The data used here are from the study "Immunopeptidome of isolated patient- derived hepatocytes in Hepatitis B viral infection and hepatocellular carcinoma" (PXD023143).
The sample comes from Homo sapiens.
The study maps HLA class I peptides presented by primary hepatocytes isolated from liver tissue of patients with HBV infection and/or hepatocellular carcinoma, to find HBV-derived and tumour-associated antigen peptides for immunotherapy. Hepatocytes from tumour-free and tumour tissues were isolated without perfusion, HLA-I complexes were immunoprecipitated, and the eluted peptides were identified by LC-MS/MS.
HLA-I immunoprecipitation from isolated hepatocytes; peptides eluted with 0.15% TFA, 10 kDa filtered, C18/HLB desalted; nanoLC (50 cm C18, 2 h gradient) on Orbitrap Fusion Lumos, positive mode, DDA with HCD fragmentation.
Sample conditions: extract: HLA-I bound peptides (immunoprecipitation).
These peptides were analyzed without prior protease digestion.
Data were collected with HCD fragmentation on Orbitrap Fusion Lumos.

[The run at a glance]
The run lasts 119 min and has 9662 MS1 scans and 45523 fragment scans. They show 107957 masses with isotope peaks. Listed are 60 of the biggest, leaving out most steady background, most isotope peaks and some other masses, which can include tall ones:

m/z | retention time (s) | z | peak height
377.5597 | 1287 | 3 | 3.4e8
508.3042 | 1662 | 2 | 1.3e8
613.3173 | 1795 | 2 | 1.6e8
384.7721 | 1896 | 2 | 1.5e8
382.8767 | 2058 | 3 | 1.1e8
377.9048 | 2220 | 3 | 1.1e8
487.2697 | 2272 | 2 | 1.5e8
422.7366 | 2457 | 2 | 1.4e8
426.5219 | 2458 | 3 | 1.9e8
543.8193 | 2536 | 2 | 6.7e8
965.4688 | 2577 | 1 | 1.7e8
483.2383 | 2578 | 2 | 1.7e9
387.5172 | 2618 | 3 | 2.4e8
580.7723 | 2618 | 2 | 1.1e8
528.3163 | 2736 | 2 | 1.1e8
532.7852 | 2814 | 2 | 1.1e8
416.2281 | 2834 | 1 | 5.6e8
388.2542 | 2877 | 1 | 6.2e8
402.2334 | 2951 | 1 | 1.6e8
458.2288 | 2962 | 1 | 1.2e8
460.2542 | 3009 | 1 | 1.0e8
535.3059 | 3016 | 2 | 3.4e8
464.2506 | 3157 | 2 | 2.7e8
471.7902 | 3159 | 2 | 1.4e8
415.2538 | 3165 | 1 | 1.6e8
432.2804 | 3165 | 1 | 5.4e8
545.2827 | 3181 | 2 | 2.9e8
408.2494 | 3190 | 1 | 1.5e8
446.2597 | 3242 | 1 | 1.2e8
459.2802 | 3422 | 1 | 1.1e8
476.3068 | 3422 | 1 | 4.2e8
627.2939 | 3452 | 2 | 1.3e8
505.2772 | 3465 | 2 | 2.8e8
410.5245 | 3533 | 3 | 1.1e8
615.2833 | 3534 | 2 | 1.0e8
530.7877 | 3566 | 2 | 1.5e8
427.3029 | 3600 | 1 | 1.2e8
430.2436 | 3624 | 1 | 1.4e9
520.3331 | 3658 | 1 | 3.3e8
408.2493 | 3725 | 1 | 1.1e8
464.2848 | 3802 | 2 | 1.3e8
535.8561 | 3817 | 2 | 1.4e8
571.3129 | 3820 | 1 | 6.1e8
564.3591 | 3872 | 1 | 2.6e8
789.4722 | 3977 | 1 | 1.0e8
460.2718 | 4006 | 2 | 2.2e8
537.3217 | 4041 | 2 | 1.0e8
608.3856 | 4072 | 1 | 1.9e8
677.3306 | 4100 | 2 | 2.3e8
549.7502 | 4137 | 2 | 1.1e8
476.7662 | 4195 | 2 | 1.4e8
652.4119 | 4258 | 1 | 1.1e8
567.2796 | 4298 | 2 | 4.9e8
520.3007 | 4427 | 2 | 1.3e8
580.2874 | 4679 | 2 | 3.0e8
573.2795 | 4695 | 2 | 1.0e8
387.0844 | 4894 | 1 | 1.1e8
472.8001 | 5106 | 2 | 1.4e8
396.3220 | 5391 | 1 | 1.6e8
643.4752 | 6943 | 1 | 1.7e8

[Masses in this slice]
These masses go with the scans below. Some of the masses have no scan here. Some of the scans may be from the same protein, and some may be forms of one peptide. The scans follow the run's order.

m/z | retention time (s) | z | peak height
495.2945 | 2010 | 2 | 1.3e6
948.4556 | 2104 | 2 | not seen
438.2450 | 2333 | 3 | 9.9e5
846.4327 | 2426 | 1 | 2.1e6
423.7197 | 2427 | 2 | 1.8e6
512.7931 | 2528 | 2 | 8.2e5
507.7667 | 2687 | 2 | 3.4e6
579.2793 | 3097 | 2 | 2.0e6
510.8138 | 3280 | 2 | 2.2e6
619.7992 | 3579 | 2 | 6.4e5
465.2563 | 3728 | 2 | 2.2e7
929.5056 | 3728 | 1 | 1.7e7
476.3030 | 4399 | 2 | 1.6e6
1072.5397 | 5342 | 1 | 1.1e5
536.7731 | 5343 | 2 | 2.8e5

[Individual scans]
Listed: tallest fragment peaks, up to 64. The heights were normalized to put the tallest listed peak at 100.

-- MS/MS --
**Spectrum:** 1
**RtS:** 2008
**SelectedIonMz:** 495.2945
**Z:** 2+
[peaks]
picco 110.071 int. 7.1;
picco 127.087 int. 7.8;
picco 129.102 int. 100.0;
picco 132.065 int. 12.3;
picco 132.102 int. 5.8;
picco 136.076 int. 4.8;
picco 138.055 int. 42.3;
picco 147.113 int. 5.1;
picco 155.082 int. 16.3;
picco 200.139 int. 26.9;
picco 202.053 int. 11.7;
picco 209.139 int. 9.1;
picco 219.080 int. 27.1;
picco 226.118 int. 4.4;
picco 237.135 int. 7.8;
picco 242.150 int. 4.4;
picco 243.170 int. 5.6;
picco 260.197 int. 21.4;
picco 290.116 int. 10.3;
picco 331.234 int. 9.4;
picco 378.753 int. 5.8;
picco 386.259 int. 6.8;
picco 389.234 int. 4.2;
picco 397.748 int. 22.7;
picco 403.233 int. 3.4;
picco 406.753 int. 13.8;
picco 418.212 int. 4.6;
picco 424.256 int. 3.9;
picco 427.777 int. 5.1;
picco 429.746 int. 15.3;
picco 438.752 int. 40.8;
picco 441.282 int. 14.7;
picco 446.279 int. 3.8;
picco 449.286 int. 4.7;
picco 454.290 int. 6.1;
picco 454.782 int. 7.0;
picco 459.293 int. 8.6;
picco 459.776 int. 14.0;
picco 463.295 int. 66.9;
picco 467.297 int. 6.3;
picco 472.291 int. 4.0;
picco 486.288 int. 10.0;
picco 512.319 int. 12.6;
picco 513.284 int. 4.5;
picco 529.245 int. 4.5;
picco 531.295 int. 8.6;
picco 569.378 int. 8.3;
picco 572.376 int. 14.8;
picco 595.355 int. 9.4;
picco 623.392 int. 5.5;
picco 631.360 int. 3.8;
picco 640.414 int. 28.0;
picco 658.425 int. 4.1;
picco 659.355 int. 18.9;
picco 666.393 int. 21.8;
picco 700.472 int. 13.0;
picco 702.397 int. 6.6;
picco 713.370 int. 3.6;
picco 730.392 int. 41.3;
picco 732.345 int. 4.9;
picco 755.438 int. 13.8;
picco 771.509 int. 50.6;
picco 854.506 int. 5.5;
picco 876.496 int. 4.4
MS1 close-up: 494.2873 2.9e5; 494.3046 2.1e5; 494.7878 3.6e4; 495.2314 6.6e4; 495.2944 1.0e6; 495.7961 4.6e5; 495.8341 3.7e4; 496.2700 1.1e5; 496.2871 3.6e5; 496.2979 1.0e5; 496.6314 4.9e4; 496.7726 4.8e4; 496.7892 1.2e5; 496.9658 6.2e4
Call: AM[Oxidation]AKIQAKI
Reliability: 0.99
Interpreted peaks:
- 132.102: y1
- 155.082: b2-CH4SO
- 219.080: b2
- 226.118: b3-CH4SO
- 243.170: y2-NH3
- 260.197: y2
- 290.116: b3
- 331.234: y3
- 386.259: y7^2
- 418.212: b4
- 427.777: y8-CH4SO^2
- 429.746: b8^2
- 441.282: y4-H2O
- 459.293: y4
- 459.776: y8^2
- 463.295: precursor-CH4SO^2
- 467.297: b5-CH4SO
- 486.288: precursor-H2O^2
- 513.284: b5-H2O
- 531.295: b5
- 572.376: y5
- 595.355: b6-CH4SO
- 631.360: a6
- 659.355: b6
- 666.393: b7-CH4SO
- 700.472: y6
- 702.397: a7
- 713.370: b7-NH3
- 730.392: b7
- 771.509: y7

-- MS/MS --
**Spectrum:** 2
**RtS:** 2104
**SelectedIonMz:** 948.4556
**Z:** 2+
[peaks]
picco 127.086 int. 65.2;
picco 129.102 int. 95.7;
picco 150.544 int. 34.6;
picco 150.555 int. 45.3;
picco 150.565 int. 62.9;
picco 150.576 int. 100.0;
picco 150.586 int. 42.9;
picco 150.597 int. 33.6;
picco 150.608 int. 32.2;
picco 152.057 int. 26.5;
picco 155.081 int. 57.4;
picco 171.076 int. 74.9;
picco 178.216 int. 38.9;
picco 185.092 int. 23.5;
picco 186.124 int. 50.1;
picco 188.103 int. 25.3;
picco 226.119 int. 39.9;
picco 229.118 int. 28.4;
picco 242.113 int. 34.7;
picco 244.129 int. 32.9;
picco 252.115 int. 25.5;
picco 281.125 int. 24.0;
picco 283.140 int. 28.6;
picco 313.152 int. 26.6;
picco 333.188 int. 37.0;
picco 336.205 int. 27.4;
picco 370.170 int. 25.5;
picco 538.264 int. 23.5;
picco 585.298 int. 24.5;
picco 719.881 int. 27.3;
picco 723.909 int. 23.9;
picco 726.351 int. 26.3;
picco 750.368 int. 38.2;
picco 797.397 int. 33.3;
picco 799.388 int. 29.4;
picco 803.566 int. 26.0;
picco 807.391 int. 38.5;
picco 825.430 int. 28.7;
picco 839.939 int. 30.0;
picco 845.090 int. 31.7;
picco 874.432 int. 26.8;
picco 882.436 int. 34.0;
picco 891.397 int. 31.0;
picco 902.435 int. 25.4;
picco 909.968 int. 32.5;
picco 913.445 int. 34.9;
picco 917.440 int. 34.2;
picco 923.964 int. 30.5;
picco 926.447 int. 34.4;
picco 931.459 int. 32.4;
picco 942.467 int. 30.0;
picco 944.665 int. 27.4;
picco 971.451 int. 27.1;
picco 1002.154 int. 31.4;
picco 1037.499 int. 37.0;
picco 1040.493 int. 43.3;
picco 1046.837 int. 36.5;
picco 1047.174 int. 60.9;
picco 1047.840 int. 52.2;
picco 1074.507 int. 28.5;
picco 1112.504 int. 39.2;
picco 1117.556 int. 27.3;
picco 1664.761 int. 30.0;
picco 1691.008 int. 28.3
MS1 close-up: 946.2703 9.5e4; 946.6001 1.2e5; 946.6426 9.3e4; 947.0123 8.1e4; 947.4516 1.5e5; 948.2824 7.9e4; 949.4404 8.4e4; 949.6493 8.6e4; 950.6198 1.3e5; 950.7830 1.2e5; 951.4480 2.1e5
Call: unassigned

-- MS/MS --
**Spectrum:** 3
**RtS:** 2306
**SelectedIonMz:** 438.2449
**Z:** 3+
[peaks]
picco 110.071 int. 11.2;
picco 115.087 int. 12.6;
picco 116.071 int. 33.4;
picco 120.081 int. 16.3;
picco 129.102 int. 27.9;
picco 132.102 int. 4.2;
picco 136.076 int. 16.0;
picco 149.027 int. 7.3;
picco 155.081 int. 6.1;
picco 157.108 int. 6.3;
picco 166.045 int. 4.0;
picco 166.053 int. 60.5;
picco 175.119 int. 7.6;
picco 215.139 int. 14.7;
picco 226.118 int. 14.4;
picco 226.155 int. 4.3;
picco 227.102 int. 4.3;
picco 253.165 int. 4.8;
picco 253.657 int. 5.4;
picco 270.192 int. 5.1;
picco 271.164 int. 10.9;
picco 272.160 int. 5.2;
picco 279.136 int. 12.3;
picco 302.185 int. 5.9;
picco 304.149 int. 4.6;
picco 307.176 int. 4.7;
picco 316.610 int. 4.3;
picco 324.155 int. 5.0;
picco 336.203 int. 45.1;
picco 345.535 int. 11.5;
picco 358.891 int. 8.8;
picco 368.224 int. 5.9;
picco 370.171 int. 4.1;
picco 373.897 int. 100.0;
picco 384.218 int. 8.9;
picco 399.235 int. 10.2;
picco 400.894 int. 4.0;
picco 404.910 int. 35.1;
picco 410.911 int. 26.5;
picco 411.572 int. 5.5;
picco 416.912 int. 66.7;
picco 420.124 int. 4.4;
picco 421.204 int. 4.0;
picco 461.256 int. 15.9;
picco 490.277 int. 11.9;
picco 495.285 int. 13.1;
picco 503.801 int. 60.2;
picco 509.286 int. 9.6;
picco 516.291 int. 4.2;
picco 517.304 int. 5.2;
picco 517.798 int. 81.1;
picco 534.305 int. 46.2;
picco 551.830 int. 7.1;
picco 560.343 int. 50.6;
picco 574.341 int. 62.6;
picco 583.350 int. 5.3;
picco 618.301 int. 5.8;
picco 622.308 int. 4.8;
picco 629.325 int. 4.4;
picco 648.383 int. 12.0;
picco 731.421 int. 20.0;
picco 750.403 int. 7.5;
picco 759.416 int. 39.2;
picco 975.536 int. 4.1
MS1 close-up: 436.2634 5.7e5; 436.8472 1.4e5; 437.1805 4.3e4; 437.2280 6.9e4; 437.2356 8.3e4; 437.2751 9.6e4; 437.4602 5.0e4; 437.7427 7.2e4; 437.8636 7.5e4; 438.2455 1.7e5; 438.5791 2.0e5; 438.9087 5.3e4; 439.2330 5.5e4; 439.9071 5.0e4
Call: RRYYKPGLLM[Oxidation]
Reliability: 0.99
Interpreted peaks:
- 136.076: immonium Y
- 157.108: b2^2
- 166.053: y1
- 215.139: y2-CH4SO
- 279.136: y2
- 384.218: b5^2
- 416.912: precursor-CH4SO^3
- 461.256: b7^2
- 509.286: b8-NH3^2
- 517.798: b8^2
- 574.341: b9^2
- 622.308: b4-NH3
- 750.403: b5-NH3

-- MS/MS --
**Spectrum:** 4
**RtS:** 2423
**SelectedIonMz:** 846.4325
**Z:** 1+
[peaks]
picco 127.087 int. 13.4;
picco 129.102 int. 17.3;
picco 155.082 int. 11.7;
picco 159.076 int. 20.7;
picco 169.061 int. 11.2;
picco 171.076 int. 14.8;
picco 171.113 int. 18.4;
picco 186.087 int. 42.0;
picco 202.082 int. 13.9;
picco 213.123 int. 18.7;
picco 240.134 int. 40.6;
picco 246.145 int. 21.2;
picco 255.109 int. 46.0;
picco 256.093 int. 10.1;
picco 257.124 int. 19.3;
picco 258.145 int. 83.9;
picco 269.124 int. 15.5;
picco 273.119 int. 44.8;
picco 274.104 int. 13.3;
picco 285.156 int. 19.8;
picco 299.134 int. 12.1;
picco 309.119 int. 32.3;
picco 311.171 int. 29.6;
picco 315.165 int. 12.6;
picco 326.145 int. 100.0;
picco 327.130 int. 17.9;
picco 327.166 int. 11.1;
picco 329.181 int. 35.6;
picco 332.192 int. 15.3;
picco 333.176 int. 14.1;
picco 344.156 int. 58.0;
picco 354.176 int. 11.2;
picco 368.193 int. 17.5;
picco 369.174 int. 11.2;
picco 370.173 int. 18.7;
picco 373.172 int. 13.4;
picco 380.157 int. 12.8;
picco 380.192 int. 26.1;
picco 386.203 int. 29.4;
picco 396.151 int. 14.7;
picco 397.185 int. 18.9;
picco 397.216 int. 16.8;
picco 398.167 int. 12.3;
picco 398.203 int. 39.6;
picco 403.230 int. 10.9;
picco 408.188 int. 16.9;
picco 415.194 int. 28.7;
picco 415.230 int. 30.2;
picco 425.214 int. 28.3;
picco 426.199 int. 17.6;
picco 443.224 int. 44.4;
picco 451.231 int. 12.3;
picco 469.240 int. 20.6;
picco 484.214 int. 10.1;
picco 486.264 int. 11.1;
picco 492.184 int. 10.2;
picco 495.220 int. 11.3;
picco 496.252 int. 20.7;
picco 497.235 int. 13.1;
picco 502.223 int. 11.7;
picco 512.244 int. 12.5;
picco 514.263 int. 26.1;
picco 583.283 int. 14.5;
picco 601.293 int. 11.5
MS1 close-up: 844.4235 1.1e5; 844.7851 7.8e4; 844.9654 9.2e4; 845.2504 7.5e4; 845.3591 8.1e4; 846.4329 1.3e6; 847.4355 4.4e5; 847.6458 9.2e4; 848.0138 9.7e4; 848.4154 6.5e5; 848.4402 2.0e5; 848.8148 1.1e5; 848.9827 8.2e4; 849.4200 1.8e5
Call: GQSAVASNI
Reliability: 0.99
Interpreted peaks:
- 186.087: b2
- 240.134: SAV-H2O internal
- 246.145: y2
- 258.145: SAV internal
- 273.119: b3
- 315.165: y3-H2O
- 326.145: b4-H2O
- 327.130: b4-NH3
- 329.181: SAVA internal
- 333.176: y3
- 344.156: b4
- 386.203: y4-H2O
- 415.230: a5
- 425.214: b5-H2O
- 426.199: b5-NH3
- 443.224: b5
- 486.264: a6
- 496.252: b6-H2O
- 497.235: b6-NH3
- 514.263: b6
- 583.283: b7-H2O
- 601.293: b7

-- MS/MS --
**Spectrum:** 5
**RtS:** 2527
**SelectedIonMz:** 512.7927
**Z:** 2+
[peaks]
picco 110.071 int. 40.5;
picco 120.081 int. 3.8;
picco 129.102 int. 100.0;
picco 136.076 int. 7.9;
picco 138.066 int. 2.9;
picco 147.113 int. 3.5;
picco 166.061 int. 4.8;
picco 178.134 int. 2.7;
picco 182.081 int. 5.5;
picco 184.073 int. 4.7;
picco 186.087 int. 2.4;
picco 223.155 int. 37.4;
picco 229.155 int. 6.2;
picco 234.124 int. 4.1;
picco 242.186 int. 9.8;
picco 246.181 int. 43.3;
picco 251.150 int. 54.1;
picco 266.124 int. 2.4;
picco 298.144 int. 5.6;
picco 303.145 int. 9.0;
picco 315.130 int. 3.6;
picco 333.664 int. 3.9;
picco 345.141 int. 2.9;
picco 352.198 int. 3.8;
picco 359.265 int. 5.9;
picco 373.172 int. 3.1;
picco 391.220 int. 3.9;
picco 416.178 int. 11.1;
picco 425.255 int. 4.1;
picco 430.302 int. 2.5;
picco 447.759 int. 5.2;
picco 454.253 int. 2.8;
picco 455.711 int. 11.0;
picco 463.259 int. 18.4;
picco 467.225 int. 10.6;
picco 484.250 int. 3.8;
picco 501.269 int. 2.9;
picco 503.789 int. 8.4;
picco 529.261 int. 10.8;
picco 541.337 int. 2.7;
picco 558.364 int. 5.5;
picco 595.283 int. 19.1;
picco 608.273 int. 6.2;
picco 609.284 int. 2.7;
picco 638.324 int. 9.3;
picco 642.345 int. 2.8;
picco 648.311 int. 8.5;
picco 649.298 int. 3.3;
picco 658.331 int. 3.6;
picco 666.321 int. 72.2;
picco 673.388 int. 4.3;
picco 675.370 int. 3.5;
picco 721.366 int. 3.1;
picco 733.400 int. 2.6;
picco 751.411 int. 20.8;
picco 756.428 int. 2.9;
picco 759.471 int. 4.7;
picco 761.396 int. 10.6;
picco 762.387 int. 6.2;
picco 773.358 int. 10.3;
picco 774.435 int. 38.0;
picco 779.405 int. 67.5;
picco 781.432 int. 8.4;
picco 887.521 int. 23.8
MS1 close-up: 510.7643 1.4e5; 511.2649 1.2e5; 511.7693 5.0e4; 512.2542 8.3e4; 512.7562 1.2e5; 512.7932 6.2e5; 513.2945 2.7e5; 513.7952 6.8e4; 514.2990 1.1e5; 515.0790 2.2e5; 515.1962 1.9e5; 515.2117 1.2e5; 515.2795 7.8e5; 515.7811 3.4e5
Call: HLTDQALKV
Reliability: 0.99
Interpreted peaks:
- 110.071: immonium H
- 223.155: a2
- 229.155: y2-NH3
- 242.186: LK internal
- 246.181: y2
- 251.150: b2
- 298.144: b5^2
- 315.130: DQA internal
- 333.664: b6^2
- 345.141: TDQ internal
- 352.198: b3
- 359.265: y3
- 416.178: TDQA internal
- 430.302: y4
- 454.253: b8^2
- 467.225: b4
- 503.789: precursor-H2O^2
- 541.337: y5-NH3
- 558.364: y5
- 595.283: b5
- 638.324: a6
- 648.311: b6-H2O
- 649.298: b6-NH3
- 666.321: b6
- 673.388: y6
- 751.411: a7
- 756.428: y7-H2O
- 761.396: b7-H2O
- 774.435: y7
- 779.405: b7
- 887.521: y8

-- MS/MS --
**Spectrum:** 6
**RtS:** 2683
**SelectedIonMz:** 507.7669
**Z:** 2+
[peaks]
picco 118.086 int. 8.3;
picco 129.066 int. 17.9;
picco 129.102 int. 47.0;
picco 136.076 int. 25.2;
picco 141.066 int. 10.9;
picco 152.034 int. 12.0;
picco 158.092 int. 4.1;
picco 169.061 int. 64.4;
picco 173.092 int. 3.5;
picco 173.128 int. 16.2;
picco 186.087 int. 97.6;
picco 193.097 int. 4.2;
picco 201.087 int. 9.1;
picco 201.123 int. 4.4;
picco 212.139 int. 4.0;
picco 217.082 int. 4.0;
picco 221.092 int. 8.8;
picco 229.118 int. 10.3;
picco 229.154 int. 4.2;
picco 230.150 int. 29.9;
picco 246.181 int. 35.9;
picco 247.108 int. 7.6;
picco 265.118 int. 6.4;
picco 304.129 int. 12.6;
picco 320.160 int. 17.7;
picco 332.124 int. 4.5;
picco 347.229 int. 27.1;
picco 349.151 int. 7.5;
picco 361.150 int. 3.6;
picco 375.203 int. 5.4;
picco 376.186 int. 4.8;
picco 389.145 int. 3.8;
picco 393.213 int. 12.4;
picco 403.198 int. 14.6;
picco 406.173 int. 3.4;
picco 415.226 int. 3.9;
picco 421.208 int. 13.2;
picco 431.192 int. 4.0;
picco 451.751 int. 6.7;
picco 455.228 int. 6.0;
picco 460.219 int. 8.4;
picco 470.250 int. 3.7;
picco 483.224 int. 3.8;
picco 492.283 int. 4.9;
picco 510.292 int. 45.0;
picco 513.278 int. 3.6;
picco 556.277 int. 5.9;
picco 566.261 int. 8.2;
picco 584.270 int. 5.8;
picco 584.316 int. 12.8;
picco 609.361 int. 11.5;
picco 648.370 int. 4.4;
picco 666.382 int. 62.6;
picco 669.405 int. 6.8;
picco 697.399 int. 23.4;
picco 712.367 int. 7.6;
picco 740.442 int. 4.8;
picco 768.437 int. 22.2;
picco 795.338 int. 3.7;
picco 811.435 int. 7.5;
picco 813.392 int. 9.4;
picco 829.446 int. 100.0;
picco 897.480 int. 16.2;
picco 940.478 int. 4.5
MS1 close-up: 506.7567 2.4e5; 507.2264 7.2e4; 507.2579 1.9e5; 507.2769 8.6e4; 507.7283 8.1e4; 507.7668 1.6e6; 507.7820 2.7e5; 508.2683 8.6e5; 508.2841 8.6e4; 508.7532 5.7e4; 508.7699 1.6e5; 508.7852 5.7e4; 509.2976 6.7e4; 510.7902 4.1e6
Call: GQYGVYTKV
Reliability: 0.99
Interpreted peaks:
- 118.086: y1
- 136.076: immonium Y
- 158.092: a2
- 169.061: b2-NH3
- 186.087: b2
- 193.097: YG-CO internal
- 212.139: TK-H2O internal
- 221.092: YG internal
- 229.154: y2-NH3
- 230.150: TK internal
- 246.181: y2
- 247.108: YT-H2O internal
- 265.118: YT internal
- 320.160: YGV internal
- 332.124: b3-NH3
- 347.229: y3
- 349.151: b3
- 375.203: YTK-H2O internal
- 389.145: b4-NH3
- 393.213: YTK internal
- 406.173: b4
- 415.226: y7^2
- 421.208: GVYT internal
- 470.250: y8-H2O^2
- 483.224: YGVY internal
- 492.283: y4-H2O
- 510.292: y4
- 609.361: y5
- 648.370: y6-H2O
- 666.382: y6
- 811.435: y7-H2O
- 829.446: y7
- 940.478: y8-NH3
Probable second peptide in the scan: RLQDAIAKV, 2+, precursor 507.31. Ions: b4 513.278, b5 584.316, b6 697.399, b7 768.437

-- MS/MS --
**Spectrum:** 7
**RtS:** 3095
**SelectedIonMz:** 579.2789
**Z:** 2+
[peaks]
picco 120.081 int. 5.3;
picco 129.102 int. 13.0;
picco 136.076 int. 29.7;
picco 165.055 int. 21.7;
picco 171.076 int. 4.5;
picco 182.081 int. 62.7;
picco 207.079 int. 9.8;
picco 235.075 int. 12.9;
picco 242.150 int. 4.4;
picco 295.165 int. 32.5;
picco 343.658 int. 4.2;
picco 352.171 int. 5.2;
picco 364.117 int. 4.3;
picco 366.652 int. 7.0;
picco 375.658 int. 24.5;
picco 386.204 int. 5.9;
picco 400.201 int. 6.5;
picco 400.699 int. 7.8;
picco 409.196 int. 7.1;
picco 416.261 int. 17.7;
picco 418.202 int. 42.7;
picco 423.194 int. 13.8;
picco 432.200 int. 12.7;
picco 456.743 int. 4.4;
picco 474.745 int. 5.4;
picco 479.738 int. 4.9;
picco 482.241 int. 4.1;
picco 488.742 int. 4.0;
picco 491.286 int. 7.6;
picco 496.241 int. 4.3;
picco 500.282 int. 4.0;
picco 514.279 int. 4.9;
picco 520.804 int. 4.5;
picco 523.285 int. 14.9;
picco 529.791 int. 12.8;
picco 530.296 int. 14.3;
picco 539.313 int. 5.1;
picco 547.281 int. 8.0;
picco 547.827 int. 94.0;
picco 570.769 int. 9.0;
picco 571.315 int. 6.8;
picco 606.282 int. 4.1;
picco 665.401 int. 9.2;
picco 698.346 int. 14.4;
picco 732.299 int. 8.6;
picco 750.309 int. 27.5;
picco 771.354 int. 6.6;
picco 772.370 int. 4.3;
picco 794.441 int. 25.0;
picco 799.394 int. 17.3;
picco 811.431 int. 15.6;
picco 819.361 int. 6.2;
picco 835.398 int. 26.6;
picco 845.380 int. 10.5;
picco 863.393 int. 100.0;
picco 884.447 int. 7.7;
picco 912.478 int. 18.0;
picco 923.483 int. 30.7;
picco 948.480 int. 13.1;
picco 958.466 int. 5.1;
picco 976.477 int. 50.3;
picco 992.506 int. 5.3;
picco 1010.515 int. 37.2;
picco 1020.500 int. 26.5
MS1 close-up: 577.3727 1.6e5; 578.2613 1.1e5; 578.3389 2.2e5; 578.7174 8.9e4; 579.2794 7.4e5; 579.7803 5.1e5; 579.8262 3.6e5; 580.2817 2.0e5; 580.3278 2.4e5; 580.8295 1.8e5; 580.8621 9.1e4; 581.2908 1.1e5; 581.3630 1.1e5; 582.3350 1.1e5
Call: M[Oxidation]SEERTLLY
Reliability: 0.99
Interpreted peaks:
- 136.076: immonium Y
- 171.076: b2-CH4SO
- 182.081: y1
- 207.079: a2
- 235.075: b2
- 295.165: y2
- 364.117: b3
- 366.652: b6-H2O^2
- 375.658: b6^2
- 423.194: b7-H2O^2
- 432.200: b7^2
- 479.738: b8-H2O^2
- 488.742: b8^2
- 491.286: y4-H2O
- 500.282: ERTL internal
- 547.281: precursor-CH4SO^2
- 570.769: precursor-NH3^2
- 665.401: y5
- 732.299: b6-H2O
- 750.309: b6
- 794.441: y6
- 799.394: b7-CH4SO
- 835.398: a7
- 845.380: b7-H2O
- 863.393: b7
- 912.478: b8-CH4SO
- 923.483: y7
- 948.480: a8
- 958.466: b8-H2O
- 976.477: b8
- 992.506: y8-H2O
- 1010.515: y8

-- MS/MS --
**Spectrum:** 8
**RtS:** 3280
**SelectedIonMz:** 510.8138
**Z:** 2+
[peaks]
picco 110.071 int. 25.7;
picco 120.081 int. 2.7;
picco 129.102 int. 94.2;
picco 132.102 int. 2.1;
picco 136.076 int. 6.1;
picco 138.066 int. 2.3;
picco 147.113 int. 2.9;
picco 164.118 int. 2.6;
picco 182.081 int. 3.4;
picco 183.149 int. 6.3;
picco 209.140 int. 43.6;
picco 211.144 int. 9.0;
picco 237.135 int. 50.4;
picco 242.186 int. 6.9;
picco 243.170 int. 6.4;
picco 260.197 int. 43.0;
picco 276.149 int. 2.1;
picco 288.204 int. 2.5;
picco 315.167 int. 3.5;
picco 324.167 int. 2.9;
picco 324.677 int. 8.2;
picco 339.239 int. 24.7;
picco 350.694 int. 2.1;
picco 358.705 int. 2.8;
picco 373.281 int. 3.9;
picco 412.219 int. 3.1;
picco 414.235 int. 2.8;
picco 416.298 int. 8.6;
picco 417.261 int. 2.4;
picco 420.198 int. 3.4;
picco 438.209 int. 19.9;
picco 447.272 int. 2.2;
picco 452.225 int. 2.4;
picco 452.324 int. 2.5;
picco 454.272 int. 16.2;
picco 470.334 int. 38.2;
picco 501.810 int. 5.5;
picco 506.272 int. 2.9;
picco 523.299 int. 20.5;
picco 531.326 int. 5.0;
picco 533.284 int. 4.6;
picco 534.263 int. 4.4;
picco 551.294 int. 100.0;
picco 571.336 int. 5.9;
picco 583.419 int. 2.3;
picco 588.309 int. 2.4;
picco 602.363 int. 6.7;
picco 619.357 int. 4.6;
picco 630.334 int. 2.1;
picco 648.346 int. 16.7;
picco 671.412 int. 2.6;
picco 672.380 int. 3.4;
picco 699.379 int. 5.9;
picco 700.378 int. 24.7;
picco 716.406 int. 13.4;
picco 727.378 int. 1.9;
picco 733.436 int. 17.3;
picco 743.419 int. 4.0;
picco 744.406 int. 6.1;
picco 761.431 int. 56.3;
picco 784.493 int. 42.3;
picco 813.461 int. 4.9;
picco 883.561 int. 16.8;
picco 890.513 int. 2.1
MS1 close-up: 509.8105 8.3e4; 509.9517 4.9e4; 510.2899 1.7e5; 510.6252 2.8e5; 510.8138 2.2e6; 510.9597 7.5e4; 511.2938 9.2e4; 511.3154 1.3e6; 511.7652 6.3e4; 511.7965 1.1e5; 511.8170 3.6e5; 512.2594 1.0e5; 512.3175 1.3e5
Call: HVSNIPLKL
Reliability: 0.99
Interpreted peaks:
- 110.071: immonium H
- 132.102: y1
- 183.149: IP-CO internal
- 209.140: a2
- 211.144: IP internal
- 237.135: b2
- 242.186: y2-H2O
- 243.170: y2-NH3
- 260.197: y2
- 276.149: b5^2
- 315.167: SNI internal
- 324.167: b3
- 324.677: b6^2
- 339.239: PLK internal
- 373.281: y3
- 412.219: SNIP internal
- 414.235: VSNI internal
- 420.198: b4-H2O
- 438.209: b4
- 452.324: y4-H2O
- 470.334: y4
- 501.810: precursor-H2O^2
- 523.299: a5
- 533.284: b5-H2O
- 534.263: b5-NH3
- 551.294: b5
- 583.419: y5
- 630.334: b6-H2O
- 648.346: b6
- 733.436: a7
- 743.419: b7-H2O
- 744.406: b7-NH3
- 761.431: b7
- 784.493: y7
- 883.561: y8

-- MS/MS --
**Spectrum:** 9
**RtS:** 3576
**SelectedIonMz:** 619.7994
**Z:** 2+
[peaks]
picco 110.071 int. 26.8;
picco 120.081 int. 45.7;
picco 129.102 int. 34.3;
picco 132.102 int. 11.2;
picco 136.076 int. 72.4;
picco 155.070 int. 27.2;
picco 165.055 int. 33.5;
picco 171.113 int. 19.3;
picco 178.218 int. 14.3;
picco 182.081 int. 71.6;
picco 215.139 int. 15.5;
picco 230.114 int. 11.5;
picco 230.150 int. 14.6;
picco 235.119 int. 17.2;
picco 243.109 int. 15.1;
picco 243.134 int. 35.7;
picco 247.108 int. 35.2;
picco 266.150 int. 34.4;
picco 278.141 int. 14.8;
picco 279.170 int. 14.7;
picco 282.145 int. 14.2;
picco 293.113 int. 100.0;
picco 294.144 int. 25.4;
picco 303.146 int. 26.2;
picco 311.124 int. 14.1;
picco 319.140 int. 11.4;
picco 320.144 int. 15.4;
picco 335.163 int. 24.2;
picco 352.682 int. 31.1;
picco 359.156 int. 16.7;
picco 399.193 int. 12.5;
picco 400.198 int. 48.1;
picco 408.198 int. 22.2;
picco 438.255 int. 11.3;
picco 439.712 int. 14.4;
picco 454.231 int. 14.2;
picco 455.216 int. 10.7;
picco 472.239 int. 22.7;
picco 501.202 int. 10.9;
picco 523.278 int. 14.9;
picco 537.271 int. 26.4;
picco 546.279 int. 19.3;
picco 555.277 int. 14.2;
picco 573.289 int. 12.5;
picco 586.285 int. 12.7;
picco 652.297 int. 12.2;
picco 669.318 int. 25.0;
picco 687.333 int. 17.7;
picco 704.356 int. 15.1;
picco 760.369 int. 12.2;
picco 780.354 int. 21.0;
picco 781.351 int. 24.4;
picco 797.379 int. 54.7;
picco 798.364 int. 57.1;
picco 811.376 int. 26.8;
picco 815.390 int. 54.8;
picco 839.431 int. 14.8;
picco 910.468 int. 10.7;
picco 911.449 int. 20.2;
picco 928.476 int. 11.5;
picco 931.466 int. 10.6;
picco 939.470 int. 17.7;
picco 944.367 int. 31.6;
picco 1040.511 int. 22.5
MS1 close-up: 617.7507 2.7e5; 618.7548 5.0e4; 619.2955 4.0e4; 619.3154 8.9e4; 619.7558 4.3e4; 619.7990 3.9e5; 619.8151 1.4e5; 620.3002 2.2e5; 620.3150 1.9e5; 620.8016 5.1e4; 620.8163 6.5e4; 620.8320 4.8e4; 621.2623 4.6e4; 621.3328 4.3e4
Call: QTELTNQLEY
Reliability: 0.99
Interpreted peaks:
- 136.076: immonium Y
- 182.081: y1
- 230.114: b2
- 293.113: y2-H2O
- 311.124: y2
- 359.156: b3
- 454.231: b4-H2O
- 455.216: b4-NH3
- 472.239: b4
- 555.277: b5-H2O
- 573.289: b5
- 669.318: b6-H2O
- 687.333: b6
- 797.379: b7-H2O
- 798.364: b7-NH3
- 815.390: b7
- 910.468: b8-H2O
- 911.449: b8-NH3
- 928.476: b8

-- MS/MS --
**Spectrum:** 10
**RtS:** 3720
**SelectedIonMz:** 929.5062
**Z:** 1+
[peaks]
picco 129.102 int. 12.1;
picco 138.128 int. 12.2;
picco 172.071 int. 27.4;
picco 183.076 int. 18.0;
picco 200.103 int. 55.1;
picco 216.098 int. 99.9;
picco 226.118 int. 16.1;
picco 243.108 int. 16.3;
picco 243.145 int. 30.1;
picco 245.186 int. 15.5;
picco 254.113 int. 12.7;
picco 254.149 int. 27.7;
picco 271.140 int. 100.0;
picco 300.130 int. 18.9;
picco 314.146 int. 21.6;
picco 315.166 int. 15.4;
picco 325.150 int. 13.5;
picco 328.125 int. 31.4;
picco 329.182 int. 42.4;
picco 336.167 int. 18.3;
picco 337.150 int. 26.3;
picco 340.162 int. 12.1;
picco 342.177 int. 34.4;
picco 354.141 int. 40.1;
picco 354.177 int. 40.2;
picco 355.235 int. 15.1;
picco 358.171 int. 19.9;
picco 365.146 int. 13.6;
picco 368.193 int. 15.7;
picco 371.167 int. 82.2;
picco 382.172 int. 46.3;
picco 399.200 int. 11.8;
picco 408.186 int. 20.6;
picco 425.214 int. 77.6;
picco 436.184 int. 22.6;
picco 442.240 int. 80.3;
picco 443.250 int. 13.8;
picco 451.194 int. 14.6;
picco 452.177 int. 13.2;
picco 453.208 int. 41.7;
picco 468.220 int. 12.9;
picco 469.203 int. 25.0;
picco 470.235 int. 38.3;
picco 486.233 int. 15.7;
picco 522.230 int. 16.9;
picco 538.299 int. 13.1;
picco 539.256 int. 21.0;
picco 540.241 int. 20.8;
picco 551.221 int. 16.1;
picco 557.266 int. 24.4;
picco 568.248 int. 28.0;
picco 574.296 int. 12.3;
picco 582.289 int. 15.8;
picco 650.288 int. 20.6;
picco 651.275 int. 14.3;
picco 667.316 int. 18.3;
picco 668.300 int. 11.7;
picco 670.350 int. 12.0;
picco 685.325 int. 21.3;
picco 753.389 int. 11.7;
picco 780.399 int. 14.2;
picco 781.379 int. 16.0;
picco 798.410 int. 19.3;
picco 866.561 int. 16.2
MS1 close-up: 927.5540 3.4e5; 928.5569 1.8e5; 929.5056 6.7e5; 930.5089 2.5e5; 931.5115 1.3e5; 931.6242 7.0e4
Call: AQNGVSQLI
Reliability: 0.99
Interpreted peaks:
- 200.103: b2
- 245.186: y2
- 271.140: NGV internal
- 300.130: QNG internal
- 314.146: b3
- 315.166: VSQ internal
- 329.182: SQL internal
- 354.141: b4-NH3
- 355.235: y3-H2O
- 358.171: NGVS internal
- 371.167: b4
- 399.200: QNGV internal
- 442.240: a5
- 443.250: y4-NH3
- 453.208: b5-NH3
- 470.235: b5
- 539.256: b6-H2O
- 540.241: b6-NH3
- 557.266: b6
- 667.316: b7-H2O
- 668.300: b7-NH3
- 685.325: b7
- 780.399: b8-H2O
- 781.379: b8-NH3
- 798.410: b8

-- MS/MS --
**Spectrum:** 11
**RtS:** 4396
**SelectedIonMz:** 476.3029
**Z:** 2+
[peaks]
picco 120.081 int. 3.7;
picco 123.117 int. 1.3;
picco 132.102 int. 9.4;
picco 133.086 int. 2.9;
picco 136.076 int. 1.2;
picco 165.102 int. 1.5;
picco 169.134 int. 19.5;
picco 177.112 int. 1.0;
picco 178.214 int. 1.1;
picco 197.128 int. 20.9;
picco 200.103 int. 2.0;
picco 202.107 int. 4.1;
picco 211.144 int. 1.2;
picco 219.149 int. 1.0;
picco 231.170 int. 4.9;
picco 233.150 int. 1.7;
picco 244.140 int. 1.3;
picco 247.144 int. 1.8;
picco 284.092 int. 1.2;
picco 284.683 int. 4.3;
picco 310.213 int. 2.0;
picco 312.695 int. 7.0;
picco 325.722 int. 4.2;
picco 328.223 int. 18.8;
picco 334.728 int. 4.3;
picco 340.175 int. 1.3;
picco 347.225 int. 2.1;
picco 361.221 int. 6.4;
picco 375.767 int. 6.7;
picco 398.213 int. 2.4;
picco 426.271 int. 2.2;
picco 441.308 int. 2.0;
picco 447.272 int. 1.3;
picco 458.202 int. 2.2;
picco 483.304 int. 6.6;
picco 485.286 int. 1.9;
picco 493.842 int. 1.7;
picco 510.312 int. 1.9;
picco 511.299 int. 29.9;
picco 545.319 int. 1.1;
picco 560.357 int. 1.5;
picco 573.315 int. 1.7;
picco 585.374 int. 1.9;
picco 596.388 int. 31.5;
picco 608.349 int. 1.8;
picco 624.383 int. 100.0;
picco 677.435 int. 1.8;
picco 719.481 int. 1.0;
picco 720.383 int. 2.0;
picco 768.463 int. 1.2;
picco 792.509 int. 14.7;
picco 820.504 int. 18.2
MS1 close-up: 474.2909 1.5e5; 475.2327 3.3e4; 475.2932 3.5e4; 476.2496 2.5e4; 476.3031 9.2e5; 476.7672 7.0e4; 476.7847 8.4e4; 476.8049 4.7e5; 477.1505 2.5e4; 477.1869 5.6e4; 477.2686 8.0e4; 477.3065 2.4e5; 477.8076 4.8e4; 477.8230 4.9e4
Call: RSPGILPVI
Reliability: 0.98
Interpreted peaks:
- 132.102: y1
- 169.134: PV-CO internal
- 197.128: PV internal
- 211.144: LP internal
- 231.170: y2
- 244.140: b2
- 310.213: y3-H2O
- 312.695: b6^2
- 328.223: y3
- 361.221: b7^2
- 398.213: b4
- 441.308: y4
- 483.304: a5
- 511.299: b5
- 596.388: a6
- 624.383: b6
- 792.509: a8
- 820.504: b8

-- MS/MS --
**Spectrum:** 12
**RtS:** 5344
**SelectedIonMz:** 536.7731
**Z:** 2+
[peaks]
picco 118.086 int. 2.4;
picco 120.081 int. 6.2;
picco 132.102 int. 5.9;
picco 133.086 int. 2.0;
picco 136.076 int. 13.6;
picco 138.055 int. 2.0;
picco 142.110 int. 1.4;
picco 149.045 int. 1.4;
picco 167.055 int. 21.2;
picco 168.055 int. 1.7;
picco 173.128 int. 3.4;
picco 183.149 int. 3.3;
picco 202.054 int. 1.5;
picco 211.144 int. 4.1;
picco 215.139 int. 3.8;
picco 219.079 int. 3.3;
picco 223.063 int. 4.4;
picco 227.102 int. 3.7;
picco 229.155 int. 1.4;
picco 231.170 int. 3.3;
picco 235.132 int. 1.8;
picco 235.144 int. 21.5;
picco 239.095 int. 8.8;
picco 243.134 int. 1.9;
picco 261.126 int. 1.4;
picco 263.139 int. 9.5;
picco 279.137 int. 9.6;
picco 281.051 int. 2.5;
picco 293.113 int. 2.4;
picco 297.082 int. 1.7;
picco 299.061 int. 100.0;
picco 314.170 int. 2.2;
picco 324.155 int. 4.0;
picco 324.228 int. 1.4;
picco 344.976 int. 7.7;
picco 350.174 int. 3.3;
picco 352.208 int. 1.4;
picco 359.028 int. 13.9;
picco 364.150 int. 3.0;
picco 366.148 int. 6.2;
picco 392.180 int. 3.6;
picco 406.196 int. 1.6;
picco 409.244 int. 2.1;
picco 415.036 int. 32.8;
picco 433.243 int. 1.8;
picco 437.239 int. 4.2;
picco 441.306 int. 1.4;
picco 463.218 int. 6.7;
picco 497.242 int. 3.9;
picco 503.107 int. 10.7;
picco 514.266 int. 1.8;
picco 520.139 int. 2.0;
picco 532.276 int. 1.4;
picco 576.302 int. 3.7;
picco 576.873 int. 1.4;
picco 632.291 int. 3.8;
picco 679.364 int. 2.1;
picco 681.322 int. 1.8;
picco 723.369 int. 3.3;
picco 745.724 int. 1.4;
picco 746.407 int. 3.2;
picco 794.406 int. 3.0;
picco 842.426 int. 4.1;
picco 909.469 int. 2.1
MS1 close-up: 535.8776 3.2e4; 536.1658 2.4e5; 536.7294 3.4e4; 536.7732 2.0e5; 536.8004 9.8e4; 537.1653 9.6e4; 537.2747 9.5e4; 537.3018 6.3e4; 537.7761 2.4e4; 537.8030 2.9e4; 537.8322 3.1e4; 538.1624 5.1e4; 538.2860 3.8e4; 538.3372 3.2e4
Call: VYEAIFAM[Oxidation]L
Reliability: 0.99
Interpreted peaks:
- 120.081: immonium F
- 132.102: y1
- 136.076: immonium Y
- 215.139: y2-CH4SO
- 235.144: a2
- 261.126: y2-H2O
- 263.139: b2
- 279.137: y2
- 314.170: EAI internal
- 350.174: y3
- 364.150: YEA internal
- 366.148: FAM[Oxidation] internal
- 392.180: b3
- 433.243: y4-CH4SO
- 463.218: b4
- 497.242: y4
- 576.302: b5
- 723.369: b6
- 746.407: y7-CH4SO
- 794.406: b7
- 909.469: y8-CH4SO

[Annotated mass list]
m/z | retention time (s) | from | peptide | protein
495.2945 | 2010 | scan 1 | AM[Oxidation]AKIQAKI | RTN4
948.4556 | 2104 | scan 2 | unknown | -
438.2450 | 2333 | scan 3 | RRYYKPGLLM[Oxidation] | SCD
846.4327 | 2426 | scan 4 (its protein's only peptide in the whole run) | GQSAVASNI | AMBRA1 (rests on one peptide)
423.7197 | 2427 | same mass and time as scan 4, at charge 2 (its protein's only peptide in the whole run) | GQSAVASNI | AMBRA1 (rests on one peptide)
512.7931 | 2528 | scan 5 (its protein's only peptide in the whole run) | HLTDQALKV | ALMS1 (rests on one peptide)
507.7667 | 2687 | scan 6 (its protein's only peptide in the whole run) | GQYGVYTKV | MASP2 (rests on one peptide)
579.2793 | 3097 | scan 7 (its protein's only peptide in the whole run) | M[Oxidation]SEERTLLY | ARHGEF28 (rests on one peptide)
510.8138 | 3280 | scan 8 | HVSNIPLKL | LLGL2
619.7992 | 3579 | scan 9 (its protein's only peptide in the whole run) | QTELTNQLEY | TAOK1 (rests on one peptide)
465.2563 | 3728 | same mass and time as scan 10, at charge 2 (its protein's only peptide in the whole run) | AQNGVSQLI | ATP5MC3 (rests on one peptide)
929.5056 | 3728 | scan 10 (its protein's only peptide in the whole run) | AQNGVSQLI | ATP5MC3 (rests on one peptide)
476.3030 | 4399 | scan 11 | RSPGILPVI | KLF3
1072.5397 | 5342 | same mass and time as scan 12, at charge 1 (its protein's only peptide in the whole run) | VYEAIFAM[Oxidation]L | PPARA (rests on one peptide)
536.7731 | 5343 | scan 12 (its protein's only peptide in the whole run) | VYEAIFAM[Oxidation]L | PPARA (rests on one peptide)